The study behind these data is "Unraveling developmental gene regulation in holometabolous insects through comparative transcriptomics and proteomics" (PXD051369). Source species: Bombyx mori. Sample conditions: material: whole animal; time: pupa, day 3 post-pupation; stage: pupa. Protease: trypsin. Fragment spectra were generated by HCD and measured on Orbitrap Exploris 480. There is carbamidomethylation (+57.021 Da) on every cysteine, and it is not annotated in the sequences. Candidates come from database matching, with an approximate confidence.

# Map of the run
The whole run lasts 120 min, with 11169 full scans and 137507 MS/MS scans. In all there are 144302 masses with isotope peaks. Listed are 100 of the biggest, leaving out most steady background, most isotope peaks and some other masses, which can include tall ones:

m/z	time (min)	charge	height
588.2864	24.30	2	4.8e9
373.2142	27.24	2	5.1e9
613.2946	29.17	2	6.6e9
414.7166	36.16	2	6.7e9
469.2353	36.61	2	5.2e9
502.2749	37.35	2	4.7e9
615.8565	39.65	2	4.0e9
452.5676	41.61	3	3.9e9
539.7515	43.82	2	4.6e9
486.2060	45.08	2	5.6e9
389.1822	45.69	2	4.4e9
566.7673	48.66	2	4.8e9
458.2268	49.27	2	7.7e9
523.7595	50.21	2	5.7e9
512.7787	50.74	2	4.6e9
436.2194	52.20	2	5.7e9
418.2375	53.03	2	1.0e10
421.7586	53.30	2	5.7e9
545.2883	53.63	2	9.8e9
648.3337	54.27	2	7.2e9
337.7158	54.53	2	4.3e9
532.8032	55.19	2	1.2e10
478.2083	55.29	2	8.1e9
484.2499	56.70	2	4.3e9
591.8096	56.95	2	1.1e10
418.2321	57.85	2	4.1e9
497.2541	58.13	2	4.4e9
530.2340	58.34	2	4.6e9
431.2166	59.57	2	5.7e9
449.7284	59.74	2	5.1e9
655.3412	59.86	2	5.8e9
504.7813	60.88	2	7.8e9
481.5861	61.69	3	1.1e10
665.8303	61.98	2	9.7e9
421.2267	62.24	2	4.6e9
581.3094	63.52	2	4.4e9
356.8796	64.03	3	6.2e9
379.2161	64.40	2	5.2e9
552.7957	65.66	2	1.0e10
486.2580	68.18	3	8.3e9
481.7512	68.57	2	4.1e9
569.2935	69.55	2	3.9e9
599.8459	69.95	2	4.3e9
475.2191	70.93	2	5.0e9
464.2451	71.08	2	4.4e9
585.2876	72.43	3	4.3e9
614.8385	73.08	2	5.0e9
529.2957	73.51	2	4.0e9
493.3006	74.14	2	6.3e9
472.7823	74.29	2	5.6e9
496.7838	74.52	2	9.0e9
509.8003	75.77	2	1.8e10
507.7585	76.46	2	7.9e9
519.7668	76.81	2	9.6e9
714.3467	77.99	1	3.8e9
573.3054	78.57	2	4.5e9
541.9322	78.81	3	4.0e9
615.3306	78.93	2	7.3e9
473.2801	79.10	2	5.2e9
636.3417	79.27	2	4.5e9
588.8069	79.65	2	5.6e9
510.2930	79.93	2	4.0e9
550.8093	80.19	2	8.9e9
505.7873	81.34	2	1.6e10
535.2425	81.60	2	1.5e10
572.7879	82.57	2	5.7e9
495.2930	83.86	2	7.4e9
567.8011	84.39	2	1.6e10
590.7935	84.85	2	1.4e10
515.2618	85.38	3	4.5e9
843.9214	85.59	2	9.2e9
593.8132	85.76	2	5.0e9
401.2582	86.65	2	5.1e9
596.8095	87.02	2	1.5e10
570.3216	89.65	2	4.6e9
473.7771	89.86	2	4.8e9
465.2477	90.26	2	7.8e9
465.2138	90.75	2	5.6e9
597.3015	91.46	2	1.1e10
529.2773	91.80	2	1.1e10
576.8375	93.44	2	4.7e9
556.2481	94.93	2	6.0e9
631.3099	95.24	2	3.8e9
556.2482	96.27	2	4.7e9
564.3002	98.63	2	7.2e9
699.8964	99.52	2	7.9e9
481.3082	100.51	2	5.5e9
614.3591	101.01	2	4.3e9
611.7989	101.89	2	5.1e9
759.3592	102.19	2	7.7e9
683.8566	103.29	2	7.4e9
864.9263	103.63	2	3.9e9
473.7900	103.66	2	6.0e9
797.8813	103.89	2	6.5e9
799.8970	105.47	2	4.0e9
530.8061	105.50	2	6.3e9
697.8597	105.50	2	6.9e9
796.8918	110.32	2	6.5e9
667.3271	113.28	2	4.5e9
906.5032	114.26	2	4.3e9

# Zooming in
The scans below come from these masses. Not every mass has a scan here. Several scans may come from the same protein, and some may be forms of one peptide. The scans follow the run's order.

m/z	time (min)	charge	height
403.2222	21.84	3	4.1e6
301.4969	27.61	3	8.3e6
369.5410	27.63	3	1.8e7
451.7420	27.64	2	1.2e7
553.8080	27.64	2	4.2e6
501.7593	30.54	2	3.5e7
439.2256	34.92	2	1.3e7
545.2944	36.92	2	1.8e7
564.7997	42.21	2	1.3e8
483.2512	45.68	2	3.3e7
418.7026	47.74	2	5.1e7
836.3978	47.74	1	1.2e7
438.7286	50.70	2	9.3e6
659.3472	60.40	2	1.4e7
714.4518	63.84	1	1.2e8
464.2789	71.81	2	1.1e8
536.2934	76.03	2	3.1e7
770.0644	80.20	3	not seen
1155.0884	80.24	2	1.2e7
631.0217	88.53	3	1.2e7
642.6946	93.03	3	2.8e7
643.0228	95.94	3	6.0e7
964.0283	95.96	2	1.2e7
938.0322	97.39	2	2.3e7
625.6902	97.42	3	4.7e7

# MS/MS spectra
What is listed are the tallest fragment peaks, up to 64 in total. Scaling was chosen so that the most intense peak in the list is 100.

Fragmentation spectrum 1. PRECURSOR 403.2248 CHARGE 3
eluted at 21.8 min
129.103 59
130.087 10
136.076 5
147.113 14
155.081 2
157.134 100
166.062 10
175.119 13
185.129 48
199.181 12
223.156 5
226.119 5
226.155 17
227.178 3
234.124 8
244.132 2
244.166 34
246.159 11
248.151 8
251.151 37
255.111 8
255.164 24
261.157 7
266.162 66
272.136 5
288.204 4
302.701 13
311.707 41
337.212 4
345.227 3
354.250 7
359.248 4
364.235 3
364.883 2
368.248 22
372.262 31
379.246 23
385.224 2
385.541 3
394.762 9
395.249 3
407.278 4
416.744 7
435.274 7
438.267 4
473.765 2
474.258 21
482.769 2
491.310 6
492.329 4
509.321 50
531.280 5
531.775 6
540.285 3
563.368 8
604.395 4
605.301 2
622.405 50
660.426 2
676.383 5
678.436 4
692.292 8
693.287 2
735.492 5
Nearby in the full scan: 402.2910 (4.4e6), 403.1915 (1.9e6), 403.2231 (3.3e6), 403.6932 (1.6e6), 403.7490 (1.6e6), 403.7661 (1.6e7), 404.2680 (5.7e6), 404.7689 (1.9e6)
Shortlist:
1. DRPPRPIDNK - 90%
From: Uncharacterized protein (A0A8R1WHV7)
Assignments:
mz,ion
147.113,y1
261.157,y2
364.883,y9+++
272.136,b2
416.744,b7++
474.258,b8++
531.280,b9++
129.103,y1-H2O
130.087,y1-NH3
244.132,y2-NH3
255.111,b2-NH3

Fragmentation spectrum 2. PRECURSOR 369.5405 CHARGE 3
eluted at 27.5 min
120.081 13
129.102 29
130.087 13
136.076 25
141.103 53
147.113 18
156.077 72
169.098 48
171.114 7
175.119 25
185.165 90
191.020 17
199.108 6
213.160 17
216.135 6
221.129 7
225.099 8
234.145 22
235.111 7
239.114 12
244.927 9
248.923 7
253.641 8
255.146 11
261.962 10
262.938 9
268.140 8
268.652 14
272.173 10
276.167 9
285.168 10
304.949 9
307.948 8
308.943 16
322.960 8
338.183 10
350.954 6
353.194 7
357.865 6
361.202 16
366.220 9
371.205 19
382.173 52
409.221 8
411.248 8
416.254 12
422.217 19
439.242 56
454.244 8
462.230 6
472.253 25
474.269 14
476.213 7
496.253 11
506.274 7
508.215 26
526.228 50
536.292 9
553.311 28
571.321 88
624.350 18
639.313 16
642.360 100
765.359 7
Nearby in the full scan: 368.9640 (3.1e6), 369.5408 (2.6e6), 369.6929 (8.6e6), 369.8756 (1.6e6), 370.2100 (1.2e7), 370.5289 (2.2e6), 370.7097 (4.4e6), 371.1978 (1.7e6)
Shortlist:
1. QRPGPPTTPR - 99%
From: Uncharacterized protein (A0A8R1WHV7)
Assignments:
mz,ion
175.119,y1
272.173,y2
474.269,y4
571.321,y5
285.168,b2
439.242,b4
536.292,b5
268.652,b5++
255.146,y2-NH3
553.311,y5-H2O
268.140,b2-NH3
422.217,b4-NH3
409.221,b8-H2O++
411.248,a4

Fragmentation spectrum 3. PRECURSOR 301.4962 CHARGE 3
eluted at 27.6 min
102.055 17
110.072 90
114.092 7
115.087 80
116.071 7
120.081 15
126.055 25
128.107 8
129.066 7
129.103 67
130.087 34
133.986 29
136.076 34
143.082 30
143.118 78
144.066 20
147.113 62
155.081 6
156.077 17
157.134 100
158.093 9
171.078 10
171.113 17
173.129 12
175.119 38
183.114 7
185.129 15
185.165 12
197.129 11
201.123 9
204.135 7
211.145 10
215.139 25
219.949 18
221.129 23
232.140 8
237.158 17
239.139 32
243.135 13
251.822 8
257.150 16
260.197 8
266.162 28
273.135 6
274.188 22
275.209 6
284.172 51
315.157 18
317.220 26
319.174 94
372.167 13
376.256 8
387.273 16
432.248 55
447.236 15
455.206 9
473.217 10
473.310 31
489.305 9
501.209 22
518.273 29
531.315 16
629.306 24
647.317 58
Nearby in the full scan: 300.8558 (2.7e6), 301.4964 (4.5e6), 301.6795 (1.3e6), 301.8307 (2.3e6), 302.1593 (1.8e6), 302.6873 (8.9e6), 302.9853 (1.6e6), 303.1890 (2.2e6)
Shortlist:
1. AAIEAYHK - 99%
From: Uncharacterized protein (A0A8R1WHV7)
Assignments:
mz,ion
147.113,y1
284.172,y2
447.236,y3
518.273,y4
647.317,y5
143.082,b2
129.103,y1-H2O
130.087,y1-NH3
266.162,y2-H2O
629.306,y5-H2O
315.157,y5-H2O++
115.087,a2
372.167,internal-AYH
501.209,internal-EAYH
102.055,Imm-E
110.072,Imm-H
136.076,Imm-Y

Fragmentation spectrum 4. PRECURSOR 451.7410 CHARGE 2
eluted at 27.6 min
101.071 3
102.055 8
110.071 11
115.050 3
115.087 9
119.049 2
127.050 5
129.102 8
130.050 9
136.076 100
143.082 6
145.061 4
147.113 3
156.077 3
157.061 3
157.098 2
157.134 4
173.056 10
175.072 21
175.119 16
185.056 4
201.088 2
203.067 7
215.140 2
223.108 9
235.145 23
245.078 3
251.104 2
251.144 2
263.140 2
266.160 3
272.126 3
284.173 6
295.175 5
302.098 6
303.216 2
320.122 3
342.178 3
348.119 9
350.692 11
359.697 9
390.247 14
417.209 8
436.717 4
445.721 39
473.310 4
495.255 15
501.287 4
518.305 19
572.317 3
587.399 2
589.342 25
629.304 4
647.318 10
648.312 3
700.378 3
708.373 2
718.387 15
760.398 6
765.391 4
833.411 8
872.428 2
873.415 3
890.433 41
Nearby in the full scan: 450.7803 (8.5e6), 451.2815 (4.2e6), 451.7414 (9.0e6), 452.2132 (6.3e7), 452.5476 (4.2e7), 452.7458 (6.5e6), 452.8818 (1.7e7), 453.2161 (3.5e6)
Same neutral mass as scan 3, at another charge and at about the same time. Recurring here: that scan's b2, y1, y2 and y5.
Shortlist:
1. AAIEAYHK - 95%
From: Uncharacterized protein (A0A8R1WHV7)
Assignments:
mz,ion
147.113,y1
284.173,y2
647.318,y5
760.398,y6
143.082,b2
129.102,y1-H2O
266.160,y2-H2O
629.304,y5-H2O
115.087,a2
102.055,Imm-E
110.071,Imm-H
136.076,Imm-Y

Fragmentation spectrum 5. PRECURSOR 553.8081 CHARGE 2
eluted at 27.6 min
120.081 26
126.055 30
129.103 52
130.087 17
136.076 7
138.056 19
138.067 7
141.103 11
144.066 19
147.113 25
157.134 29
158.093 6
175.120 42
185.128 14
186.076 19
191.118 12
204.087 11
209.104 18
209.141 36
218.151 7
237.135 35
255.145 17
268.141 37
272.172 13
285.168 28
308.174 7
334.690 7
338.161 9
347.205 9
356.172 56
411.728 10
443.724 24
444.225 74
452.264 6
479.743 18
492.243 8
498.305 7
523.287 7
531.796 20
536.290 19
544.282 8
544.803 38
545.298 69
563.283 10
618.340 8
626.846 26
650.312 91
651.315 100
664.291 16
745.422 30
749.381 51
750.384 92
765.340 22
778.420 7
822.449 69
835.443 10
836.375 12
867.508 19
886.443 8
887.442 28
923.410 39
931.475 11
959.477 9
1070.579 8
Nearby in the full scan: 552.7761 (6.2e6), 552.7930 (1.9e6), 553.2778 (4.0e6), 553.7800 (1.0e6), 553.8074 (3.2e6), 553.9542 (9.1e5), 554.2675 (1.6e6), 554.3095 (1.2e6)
Same neutral mass as scan 2, at another charge and at about the same time. Shared peaks include that scan's b2, b5, y1 and y2.
Shortlist:
1. QRPGPPTTPR - 99%
From: Uncharacterized protein (A0A8R1WHV7)
Assignments:
mz,ion
175.120,y1
272.172,y2
334.690,y6++
822.449,y8
411.728,y8++
285.168,b2
536.290,b5
835.443,b8
158.093,y1-NH3
255.145,y2-NH3
268.141,b2-NH3
308.174,b6-H2O++
544.803,parent-H2O++
545.298,parent-NH3++
Probable co-eluting peptide: FAHVSSEATR, 2+, precursor 552.77. Ions: y3 347.205, b3 356.172, y5 563.283, y6 650.312, y7 749.381, y8 886.443

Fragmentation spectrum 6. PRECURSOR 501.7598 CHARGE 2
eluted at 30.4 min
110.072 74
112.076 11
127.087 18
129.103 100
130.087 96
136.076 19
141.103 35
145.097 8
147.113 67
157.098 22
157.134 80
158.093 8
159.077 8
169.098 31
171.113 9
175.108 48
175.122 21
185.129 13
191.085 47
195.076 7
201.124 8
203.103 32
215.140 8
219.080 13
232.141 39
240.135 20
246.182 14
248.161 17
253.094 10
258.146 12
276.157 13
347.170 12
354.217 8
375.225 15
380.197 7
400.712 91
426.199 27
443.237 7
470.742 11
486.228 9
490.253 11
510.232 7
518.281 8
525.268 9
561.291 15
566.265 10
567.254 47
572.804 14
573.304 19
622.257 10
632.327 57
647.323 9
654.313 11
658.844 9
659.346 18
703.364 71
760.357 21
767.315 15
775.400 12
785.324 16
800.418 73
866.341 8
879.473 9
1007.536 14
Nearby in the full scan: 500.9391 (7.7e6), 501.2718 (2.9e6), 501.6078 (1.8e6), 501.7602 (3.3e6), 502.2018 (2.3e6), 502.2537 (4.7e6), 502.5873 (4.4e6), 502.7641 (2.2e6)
Shortlist:
1. TTPAAADVEK - 99%
From: Large ribosomal subunit protein P2 (RpP2, Q5UAT9)
Assignments:
mz,ion
147.113,y1
276.157,y2
375.225,y3
490.253,y4
561.291,y5
632.327,y6
703.364,y7
800.418,y8
400.712,y8++
203.103,b2
129.103,y1-H2O
130.087,y1-NH3
258.146,y2-H2O
175.108,a2
240.135,internal-PAA
426.199,internal-PAAAD
525.268,internal-PAAADV

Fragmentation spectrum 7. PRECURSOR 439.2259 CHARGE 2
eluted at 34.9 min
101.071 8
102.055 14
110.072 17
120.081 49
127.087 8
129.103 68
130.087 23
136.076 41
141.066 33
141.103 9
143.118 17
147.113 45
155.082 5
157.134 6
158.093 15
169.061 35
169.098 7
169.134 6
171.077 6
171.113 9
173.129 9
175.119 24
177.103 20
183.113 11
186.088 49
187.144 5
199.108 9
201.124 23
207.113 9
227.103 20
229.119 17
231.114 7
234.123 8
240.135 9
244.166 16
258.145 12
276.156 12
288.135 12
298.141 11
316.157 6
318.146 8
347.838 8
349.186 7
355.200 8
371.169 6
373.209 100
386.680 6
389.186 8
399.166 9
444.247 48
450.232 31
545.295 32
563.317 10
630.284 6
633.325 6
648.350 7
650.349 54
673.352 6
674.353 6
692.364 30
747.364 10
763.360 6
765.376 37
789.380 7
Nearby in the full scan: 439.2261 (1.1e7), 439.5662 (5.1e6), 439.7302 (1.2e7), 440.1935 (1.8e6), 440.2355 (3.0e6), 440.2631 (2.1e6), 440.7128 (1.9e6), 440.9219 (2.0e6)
Shortlist:
1. ANFTAPEK - 99%
From: Uncharacterized protein (A0A8R1WHV7)
Assignments:
mz,ion
147.113,y1
276.156,y2
373.209,y3
444.247,y4
545.295,y5
692.364,y6
186.088,b2
129.103,y1-H2O
130.087,y1-NH3
258.145,y2-H2O
355.200,y3-H2O
674.353,y6-H2O
789.380,y7-NH3
169.061,b2-NH3
158.093,a2
141.103,internal-AP-CO
169.098,internal-AP
199.108,internal-PE-CO
227.103,internal-PE
298.141,internal-APE
102.055,Imm-E
120.081,Imm-F

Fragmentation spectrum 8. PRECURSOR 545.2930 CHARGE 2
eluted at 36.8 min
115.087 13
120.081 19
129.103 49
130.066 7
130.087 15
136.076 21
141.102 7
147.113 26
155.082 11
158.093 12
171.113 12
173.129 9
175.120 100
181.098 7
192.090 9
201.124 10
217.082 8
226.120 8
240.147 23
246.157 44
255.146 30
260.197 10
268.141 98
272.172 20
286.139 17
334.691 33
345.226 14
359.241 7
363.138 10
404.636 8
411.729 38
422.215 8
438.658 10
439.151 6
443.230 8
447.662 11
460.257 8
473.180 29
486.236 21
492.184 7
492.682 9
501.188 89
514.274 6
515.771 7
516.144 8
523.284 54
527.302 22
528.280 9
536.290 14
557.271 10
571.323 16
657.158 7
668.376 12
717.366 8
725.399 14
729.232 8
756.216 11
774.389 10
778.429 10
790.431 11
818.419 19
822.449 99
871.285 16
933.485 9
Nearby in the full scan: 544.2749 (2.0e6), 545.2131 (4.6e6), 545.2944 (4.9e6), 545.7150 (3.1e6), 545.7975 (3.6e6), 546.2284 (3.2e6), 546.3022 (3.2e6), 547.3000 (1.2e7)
Against scan 2, the neutral mass is about 17.03 Da lighter. The peaks in common include scan 2's y1, y2 and y5. Moved by the same mass: that scan's b2 to 268.141, b4 to 422.215.
Shortlist:
1. (-17.03)-QRPGPPTTPR - 99%
From: Uncharacterized protein (A0A8R1WHV7)
Assignments:
mz,ion
175.120,y1
272.172,y2
571.323,y5
668.376,y6
334.691,y6++
725.399,y7
822.449,y8
411.729,y8++
268.141,b2
422.215,b4
717.366,b7
818.419,b8
158.093,y1-NH3
255.146,y2-NH3
240.147,a2
536.290,parent-H2O++
155.082,internal-PG

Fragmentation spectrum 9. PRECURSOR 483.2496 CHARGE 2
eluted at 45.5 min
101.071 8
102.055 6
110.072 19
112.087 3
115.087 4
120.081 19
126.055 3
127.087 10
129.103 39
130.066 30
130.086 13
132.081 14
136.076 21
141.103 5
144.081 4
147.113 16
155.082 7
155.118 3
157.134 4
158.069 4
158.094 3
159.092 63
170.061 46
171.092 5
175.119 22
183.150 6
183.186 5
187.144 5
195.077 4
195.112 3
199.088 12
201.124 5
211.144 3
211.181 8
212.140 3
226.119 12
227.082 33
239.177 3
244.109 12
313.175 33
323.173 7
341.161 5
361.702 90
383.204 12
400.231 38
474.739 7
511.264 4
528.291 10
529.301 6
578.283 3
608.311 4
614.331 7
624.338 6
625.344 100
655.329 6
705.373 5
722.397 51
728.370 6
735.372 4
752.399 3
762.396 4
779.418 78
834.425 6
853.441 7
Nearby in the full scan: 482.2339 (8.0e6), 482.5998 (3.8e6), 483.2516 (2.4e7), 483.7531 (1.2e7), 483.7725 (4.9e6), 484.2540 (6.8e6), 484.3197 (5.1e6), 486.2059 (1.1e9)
Shortlist:
1. WGPPQPQR - 99%
From: Uncharacterized protein (A0A8R1WHV7)
Assignments:
mz,ion
175.119,y1
400.231,y3
528.291,y4
625.344,y5
313.175,y5++
722.397,y6
361.702,y6++
779.418,y7
244.109,b2
341.161,b3
158.094,y1-NH3
383.204,y3-NH3
511.264,y4-NH3
608.311,y5-NH3
705.373,y6-NH3
762.396,y7-NH3
474.739,parent-NH3++
127.087,internal-GP-CO
155.082,internal-GP
195.112,internal-PP
226.119,internal-PQ
323.173,internal-PPQ
101.071,Imm-Q
112.087,Imm-R-NH3
159.092,Imm-W

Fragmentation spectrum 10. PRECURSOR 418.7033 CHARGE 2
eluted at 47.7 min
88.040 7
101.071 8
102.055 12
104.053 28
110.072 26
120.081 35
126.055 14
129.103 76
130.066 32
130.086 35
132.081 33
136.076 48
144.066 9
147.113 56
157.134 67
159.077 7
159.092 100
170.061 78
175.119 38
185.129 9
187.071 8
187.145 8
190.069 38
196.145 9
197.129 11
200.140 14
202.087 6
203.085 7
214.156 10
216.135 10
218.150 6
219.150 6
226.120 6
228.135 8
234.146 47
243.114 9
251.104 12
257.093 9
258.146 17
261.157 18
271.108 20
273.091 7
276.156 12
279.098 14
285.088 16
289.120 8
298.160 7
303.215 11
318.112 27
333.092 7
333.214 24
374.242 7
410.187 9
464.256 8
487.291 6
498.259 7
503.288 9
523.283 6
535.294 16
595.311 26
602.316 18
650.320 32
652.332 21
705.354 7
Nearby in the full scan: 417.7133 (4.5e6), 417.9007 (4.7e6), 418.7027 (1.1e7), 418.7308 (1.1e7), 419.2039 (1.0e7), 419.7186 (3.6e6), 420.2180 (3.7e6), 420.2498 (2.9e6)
Shortlist:
1. WDAMVSK - 99%
From: Uncharacterized protein (A0A8R1WHV7)
Assignments:
mz,ion
147.113,y1
234.146,y2
333.214,y3
464.256,y4
535.294,y5
650.320,y6
129.103,y1-H2O
130.086,y1-NH3
216.135,y2-H2O
410.187,parent-NH3++
318.112,internal-DAM
88.040,Imm-D
104.053,Imm-M
159.092,Imm-W

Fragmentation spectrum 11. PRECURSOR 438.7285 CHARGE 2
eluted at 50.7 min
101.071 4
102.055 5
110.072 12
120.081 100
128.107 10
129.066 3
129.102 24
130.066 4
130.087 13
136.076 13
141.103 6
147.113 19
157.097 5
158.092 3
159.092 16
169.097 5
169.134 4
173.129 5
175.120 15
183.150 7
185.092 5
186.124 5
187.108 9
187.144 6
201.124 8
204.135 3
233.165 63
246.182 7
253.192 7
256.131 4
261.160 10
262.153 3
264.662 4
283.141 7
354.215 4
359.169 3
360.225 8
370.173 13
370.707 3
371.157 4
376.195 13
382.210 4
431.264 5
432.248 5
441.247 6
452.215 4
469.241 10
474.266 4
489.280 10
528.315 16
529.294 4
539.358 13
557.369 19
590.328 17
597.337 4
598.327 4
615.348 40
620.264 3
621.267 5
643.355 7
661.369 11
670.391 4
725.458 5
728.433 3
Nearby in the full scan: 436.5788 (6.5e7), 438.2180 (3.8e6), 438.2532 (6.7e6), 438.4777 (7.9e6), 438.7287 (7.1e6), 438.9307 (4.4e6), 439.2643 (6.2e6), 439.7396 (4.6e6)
Shortlist: no reliable match
Some peaks fit a peptide that may have been co-isolated: FISPANVK, 2+, precursor 438.25. Ions: y1 147.113, y2 246.182, b2 261.160, y3 360.225, y4 431.264, y5 528.315, y6 615.348, y7 728.433

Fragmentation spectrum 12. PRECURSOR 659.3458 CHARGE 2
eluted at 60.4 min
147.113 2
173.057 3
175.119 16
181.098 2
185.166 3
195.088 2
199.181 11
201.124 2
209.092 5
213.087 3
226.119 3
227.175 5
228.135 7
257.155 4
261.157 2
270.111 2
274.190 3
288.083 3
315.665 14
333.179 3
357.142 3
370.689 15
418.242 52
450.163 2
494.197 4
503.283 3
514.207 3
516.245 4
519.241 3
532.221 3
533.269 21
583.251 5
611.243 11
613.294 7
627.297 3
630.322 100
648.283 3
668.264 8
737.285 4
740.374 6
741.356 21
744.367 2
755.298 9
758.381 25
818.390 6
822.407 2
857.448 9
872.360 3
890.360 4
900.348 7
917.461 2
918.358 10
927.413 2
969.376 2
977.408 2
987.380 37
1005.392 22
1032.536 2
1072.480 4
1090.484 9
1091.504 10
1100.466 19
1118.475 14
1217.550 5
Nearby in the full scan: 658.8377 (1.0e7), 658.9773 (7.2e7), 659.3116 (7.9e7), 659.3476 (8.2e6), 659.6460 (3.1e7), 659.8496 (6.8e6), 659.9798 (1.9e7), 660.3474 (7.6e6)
Shortlist:
1. ILSSVGIEADGEK - 90%
From: Large ribosomal subunit protein P2 (RpP2, Q5UAT9)
Assignments:
mz,ion
147.113,y1
333.179,y3
519.241,y5
648.283,y6
818.390,y8
917.461,y9
227.175,b2
199.181,a2
Probable co-eluting peptide: DGDSVHGSYSLVQPDGSVR, 3+, precursor 658.98. Ions: b2 173.057, y1 175.119, y2 274.190, b3 288.083, y4 418.242, y5 533.269, b6 611.243, y6 630.322, b7 668.264, b8 755.298, y7 758.381, y8 857.448, b9 918.358, b10 1005.392, b11 1118.475, b12 1217.550

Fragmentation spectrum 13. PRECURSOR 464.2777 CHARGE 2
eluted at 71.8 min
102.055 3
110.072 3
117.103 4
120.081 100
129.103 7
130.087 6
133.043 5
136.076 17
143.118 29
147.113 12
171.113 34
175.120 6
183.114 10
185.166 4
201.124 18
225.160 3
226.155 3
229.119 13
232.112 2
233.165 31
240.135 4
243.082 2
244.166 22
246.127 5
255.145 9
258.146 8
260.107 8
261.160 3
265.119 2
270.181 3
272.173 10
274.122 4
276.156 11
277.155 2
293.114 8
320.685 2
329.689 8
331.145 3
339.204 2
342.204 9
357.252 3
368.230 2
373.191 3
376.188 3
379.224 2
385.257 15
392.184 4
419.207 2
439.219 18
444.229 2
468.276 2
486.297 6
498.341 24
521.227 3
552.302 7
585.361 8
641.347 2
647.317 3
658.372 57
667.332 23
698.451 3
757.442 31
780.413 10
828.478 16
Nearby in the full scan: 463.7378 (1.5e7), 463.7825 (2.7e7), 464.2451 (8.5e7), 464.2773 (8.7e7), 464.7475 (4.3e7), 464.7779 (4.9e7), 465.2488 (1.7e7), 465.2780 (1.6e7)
Shortlist:
1. VAVCILPR - 99%
From: Uncharacterized protein (A0A8R1WHV7)
Assignments:
mz,ion
175.120,y1
272.173,y2
385.257,y3
498.341,y4
658.372,y5
329.689,y5++
757.442,y6
379.224,y6++
828.478,y7
171.113,b2
270.181,b3
255.145,y2-NH3
368.230,y3-NH3
641.347,y5-NH3
143.118,a2
331.145,internal-AVC
373.191,internal-VCI
444.229,internal-AVCI
133.043,Imm-C(cam)
Probable co-eluting peptide: FLDIYEK, 2+, precursor 464.25. Ions: y1 147.113, b2 261.160, y2 276.156, b3 376.188, y3 439.219, y4 552.302, y5 667.332, y6 780.413

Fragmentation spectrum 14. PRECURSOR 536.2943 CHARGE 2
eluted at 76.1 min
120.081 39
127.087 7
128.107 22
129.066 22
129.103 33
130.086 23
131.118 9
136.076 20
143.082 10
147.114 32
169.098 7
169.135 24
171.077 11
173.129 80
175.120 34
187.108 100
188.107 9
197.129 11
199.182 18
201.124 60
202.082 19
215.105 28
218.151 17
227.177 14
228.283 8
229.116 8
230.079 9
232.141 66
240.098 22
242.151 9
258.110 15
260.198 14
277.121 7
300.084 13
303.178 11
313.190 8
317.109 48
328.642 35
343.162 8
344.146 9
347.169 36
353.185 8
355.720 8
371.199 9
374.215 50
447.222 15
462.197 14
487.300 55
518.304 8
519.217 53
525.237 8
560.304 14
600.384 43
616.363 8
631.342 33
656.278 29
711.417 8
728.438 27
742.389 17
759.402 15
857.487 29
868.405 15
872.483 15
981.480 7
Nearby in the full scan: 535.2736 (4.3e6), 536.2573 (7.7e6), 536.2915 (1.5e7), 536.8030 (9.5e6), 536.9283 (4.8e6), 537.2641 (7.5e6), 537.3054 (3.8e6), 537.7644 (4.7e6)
Shortlist:
1. DVEQLIAAGR - 99%
From: Large ribosomal subunit protein P2 (RpP2, Q5UAT9)
Assignments:
mz,ion
175.120,y1
232.141,y2
303.178,y3
374.215,y4
487.300,y5
600.384,y6
728.438,y7
857.487,y8
215.105,b2
344.146,b3
711.417,y7-NH3
187.108,a2
313.190,internal-IAAG

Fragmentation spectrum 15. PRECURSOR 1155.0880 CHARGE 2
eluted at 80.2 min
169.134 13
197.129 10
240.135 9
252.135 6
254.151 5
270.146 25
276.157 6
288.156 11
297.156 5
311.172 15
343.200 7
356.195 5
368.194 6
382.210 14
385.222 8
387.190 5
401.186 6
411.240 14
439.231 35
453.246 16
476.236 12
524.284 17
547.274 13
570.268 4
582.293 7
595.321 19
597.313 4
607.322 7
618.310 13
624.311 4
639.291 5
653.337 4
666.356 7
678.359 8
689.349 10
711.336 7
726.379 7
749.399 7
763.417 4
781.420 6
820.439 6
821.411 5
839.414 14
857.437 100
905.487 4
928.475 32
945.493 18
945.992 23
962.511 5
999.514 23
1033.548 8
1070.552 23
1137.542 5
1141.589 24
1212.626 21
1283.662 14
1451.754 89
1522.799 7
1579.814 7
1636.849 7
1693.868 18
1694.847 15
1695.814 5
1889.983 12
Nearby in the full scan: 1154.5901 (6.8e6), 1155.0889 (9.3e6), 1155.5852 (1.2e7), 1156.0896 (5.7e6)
Shortlist:
1. LSSMPVGGGAPAAAAAAAPAAAAAEEK via the M+1 peak - 99%
From: Large ribosomal subunit protein P2 (RpP2, Q5UAT9)
Assignments:
mz,ion
276.157,y2
476.236,y4
547.274,y5
618.310,y6
689.349,y7
857.437,y9
928.475,y10
999.514,y11
1070.552,y12
1141.589,y13
1212.626,y14
1283.662,y15
726.379,y17++
1522.799,y18
1579.814,y19
1693.868,y21
1889.983,y23
945.493,y23++
288.156,b3
387.190,y3-H2O
270.146,b3-H2O
401.186,b4-H2O
597.313,b6-H2O
839.414,b10-H2O
169.134,internal-PV-CO
197.129,internal-PV
240.135,internal-APA
254.151,internal-PVG
297.156,internal-GAPA
311.172,internal-PVGG
368.194,internal-PVGGG
382.210,internal-PAAAA
439.231,internal-PVGGGA
453.246,internal-PAAAAA
945.992,y23++ isotope

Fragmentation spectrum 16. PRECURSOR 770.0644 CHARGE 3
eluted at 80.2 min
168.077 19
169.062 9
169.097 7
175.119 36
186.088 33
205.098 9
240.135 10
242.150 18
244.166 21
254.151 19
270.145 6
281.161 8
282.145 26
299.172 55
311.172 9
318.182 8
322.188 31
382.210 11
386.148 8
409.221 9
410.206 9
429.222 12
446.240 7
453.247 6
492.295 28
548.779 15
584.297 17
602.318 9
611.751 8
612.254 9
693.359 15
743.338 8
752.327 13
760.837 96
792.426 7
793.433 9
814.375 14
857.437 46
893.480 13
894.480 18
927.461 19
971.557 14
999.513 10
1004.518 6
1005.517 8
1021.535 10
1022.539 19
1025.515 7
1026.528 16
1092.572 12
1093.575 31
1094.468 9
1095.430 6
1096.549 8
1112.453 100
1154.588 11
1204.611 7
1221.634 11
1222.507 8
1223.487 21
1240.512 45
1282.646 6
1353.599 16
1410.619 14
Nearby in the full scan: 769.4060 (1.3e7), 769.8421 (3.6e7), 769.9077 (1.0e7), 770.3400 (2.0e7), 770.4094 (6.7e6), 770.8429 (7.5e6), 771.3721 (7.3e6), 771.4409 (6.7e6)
Shortlist:
1. LSSMPVGGGAPAAAAAAAPAAAAAEEK - 60%
2. something unlisted - 40%
From: Large ribosomal subunit protein P2 (RpP2, Q5UAT9), if the peptide is right
Assignments:
mz,ion
857.437,y9
429.222,y9++
999.513,y11
1025.515,b12
1096.549,b13
270.145,b3-H2O
1154.588,parent++
Probable co-eluting peptide: FGIQAQTVSTNFPK, 2+, precursor 769.41. Ions: b2 205.098, y2 244.166, b3 318.182, b4 446.240, y6 693.359, y7 792.426, y8 893.480, y9 1021.535, y10 1092.572

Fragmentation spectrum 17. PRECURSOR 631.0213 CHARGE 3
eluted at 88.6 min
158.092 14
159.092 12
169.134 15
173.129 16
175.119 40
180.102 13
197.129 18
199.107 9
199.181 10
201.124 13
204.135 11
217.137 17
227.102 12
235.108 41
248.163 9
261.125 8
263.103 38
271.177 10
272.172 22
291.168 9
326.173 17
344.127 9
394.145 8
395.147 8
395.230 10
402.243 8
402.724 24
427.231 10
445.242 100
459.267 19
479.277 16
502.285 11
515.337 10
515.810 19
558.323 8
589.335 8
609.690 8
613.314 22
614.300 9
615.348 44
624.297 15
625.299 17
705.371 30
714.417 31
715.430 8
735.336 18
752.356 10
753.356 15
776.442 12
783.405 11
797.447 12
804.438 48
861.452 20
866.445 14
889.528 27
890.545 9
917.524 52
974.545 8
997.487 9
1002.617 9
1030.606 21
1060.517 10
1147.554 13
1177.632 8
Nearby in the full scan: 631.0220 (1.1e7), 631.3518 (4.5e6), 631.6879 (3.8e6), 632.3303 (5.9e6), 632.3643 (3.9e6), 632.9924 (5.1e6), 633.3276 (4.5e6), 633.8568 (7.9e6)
Shortlist:
1. RPPQPEVILM(+15.99)VGLPGSGK - 99%
From: Uncharacterized protein (A0A8R1WHV7)
Assignments:
mz,ion
204.135,y2
291.168,y3
445.242,y5
558.323,y6
615.348,y7
714.417,y8
861.452,y9
974.545,y10
479.277,b4
705.371,b6
804.438,b7
402.724,b7++
917.524,b8
459.267,b8++
1030.606,b9
515.810,b9++
427.231,y5-H2O
776.442,a7
889.528,a8
1002.617,a9
609.690,parent-CH4SO+++
199.107,internal-PE-CO
227.102,internal-PE
261.125,internal-LM(+15.99)
326.173,internal-PEV

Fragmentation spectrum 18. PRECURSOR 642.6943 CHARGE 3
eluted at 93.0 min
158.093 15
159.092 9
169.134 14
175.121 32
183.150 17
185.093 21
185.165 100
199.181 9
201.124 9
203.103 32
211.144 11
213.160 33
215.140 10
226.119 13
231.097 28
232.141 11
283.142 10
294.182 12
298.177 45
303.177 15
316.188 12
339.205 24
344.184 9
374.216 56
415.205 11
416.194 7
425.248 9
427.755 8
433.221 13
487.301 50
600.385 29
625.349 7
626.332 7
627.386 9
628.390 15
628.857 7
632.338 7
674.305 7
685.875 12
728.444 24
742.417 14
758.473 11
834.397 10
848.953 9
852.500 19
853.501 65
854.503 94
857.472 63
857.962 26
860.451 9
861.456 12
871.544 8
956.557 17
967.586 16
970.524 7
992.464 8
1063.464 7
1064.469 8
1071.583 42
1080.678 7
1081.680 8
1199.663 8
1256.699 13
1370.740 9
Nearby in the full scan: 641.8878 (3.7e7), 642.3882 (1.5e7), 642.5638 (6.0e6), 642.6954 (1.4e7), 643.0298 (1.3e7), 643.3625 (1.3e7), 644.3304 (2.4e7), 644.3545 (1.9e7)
Compared with scan 14, the neutral mass is about 854.49 Da heavier. Recurring here: that scan's y1, y2, y3, y4, y5, y6 and y7.
Shortlist:
1. VITELNGKDVEQLIAAGR - 99%
From: Large ribosomal subunit protein P2 (RpP2, Q5UAT9)
Assignments:
mz,ion
175.121,y1
232.141,y2
303.177,y3
374.216,y4
487.301,y5
600.385,y6
728.444,y7
956.557,y9
1071.583,y10
1256.699,y12
628.857,y12++
1370.740,y13
685.875,y13++
742.417,y14++
213.160,b2
970.524,b9
158.093,y1-NH3
848.953,y16-NH3++
185.165,a2
215.140,internal-IT
231.097,internal-TE
344.184,internal-ITE
Probable co-eluting peptide: TTFFHHEYPWILSASDDQTIR, 4+, precursor 641.81. Ions: b2 203.103, y5 632.338, y7 834.397, y9 992.464, b8 1063.464

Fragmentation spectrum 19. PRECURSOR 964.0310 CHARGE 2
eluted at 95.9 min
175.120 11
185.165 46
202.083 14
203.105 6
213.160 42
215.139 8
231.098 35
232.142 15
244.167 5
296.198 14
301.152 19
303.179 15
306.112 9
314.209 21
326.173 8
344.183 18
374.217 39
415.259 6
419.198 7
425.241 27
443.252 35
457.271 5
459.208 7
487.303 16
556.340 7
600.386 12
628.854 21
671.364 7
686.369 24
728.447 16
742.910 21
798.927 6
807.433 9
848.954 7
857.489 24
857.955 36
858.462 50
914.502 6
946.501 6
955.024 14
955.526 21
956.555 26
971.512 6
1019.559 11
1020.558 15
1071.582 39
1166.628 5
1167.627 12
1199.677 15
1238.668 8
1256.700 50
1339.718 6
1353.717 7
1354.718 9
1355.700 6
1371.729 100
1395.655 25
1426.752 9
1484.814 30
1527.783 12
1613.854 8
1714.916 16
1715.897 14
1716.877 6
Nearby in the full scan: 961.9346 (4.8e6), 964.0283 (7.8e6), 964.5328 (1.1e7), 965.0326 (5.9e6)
Relative to scan 18, the neutral mass is about 0.99 Da heavier. Recurring here: scan 18's y4, y5, y6, y7, y9, y10, y12 and y12++. Moved by the same mass, divided by the ion's charge: that scan's b9 to 971.512, y13 to 1371.729, y13++ to 686.369, y14++ to 742.910.
Shortlist:
1. VITELN(+0.98)GKDVEQLIAAGR - 99%
From: Large ribosomal subunit protein P2 (RpP2, Q5UAT9)
Assignments:
mz,ion
175.120,y1
232.142,y2
303.179,y3
374.217,y4
487.303,y5
600.386,y6
728.447,y7
857.489,y8
956.555,y9
1071.582,y10
1199.677,y11
1256.700,y12
628.854,y12++
1371.729,y13
686.369,y13++
1484.814,y14
742.910,y14++
1613.854,y15
807.433,y15++
1714.916,y16
857.955,y16++
914.502,y17++
213.160,b2
314.209,b3
443.252,b4
556.340,b5
671.364,b6
971.512,b9
1353.717,y13-H2O
848.954,y16-H2O++
296.198,b3-H2O
425.241,b4-H2O
185.165,a2
415.259,a4
955.024,parent-H2O++
955.526,parent-NH3++
203.105,internal-TE-CO
215.139,internal-IT
231.098,internal-TE
301.152,internal-N(+0.98)GK
326.173,internal-ITE-H2O
344.183,internal-ITE
457.271,internal-ITEL
459.208,internal-TELN(+0.98)
858.462,y16++ isotope
1354.718,y13-H2O isotope

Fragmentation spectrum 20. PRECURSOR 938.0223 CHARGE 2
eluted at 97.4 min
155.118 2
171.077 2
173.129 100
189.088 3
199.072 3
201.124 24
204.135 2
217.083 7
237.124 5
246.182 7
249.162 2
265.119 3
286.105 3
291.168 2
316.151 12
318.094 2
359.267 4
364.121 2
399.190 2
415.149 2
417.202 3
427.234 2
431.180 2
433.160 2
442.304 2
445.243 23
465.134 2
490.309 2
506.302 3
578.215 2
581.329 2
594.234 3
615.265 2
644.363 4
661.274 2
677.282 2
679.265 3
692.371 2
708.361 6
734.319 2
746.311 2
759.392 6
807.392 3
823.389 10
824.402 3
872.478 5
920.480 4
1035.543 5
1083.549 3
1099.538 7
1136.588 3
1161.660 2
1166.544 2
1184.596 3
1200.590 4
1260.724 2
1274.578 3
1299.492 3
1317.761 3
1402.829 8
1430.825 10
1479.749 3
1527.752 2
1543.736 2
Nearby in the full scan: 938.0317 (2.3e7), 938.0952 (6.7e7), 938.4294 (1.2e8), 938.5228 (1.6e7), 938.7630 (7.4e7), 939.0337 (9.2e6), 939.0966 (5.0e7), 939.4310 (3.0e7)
Against scan 17, the neutral mass is about 16.01 Da lighter. Recurring here: that scan's y2, y3 and y5.
Shortlist:
1. RPPQPEVILMVGLPGSGK - 90%
From: Uncharacterized protein (A0A8R1WHV7)
Assignments:
mz,ion
204.135,y2
291.168,y3
445.243,y5
1161.660,b10
581.329,b10++
1260.724,b11
1430.825,b13
427.234,y5-H2O
1402.829,a13
Probable co-eluting peptide: TVDTSEMVM(+15.99)M(+15.99)KDDLTYLDSDMLVK, 3+, precursor 938.09. Ions: b2 201.124, y2 246.182, b3 316.151, y3 359.267, b4 417.202, y4 490.309, y6 692.371, y7 807.392, y8 920.480, y9 1083.549, y10 1184.596

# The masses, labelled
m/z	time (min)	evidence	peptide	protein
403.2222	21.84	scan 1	DRPPRPIDNK	Uncharacterized protein (A0A8R1WHV7)
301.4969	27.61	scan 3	AAIEAYHK	Uncharacterized protein (A0A8R1WHV7)
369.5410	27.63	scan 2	QRPGPPTTPR	Uncharacterized protein (A0A8R1WHV7)
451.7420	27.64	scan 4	AAIEAYHK	Uncharacterized protein (A0A8R1WHV7)
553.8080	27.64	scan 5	QRPGPPTTPR	Uncharacterized protein (A0A8R1WHV7)
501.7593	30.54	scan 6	TTPAAADVEK	RpP2
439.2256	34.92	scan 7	ANFTAPEK	Uncharacterized protein (A0A8R1WHV7)
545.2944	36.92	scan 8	(-17.03)-QRPGPPTTPR	Uncharacterized protein (A0A8R1WHV7)
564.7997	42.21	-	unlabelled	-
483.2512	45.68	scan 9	WGPPQPQR	Uncharacterized protein (A0A8R1WHV7)
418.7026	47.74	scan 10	WDAMVSK	Uncharacterized protein (A0A8R1WHV7)
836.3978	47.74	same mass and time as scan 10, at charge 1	WDAMVSK	Uncharacterized protein (A0A8R1WHV7)
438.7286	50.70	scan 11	unlabelled	-
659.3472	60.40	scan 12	ILSSVGIEADGEK	RpP2
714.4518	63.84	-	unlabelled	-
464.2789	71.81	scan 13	VAVCILPR	Uncharacterized protein (A0A8R1WHV7)
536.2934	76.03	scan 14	DVEQLIAAGR	RpP2
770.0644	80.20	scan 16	LSSMPVGGGAPAAAAAAAPAAAAAEEK (uncertain)	RpP2, if the peptide is right
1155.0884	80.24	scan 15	LSSMPVGGGAPAAAAAAAPAAAAAEEK via the M+1 peak	RpP2
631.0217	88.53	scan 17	RPPQPEVILM(+15.99)VGLPGSGK	Uncharacterized protein (A0A8R1WHV7)
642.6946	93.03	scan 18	VITELNGKDVEQLIAAGR	RpP2
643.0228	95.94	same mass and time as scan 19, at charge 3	VITELN(+0.98)GKDVEQLIAAGR	RpP2
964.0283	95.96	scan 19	VITELN(+0.98)GKDVEQLIAAGR	RpP2
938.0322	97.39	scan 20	RPPQPEVILMVGLPGSGK	Uncharacterized protein (A0A8R1WHV7)
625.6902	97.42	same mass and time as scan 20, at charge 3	RPPQPEVILMVGLPGSGK	Uncharacterized protein (A0A8R1WHV7)

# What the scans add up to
- Scans 1, 2, 3, 4, 5, 7, 8, 9, 10, 13, 17 and 20: 8 peptides of Uncharacterized protein (A0A8R1WHV7). These scans cover residues 707-724, 767-773, 817-824, 849-856, 875-882, 985-994, 998-1005 and 1058-1067 of its 1282 residues.
- Scans 6, 12, 14, 15, 18 and 19: 5 peptides of Large ribosomal subunit protein P2 (RpP2, Q5UAT9). These scans cover residues 16-38, 42-59 and 62-88 of its 112 residues. Scan 16 may belong here too.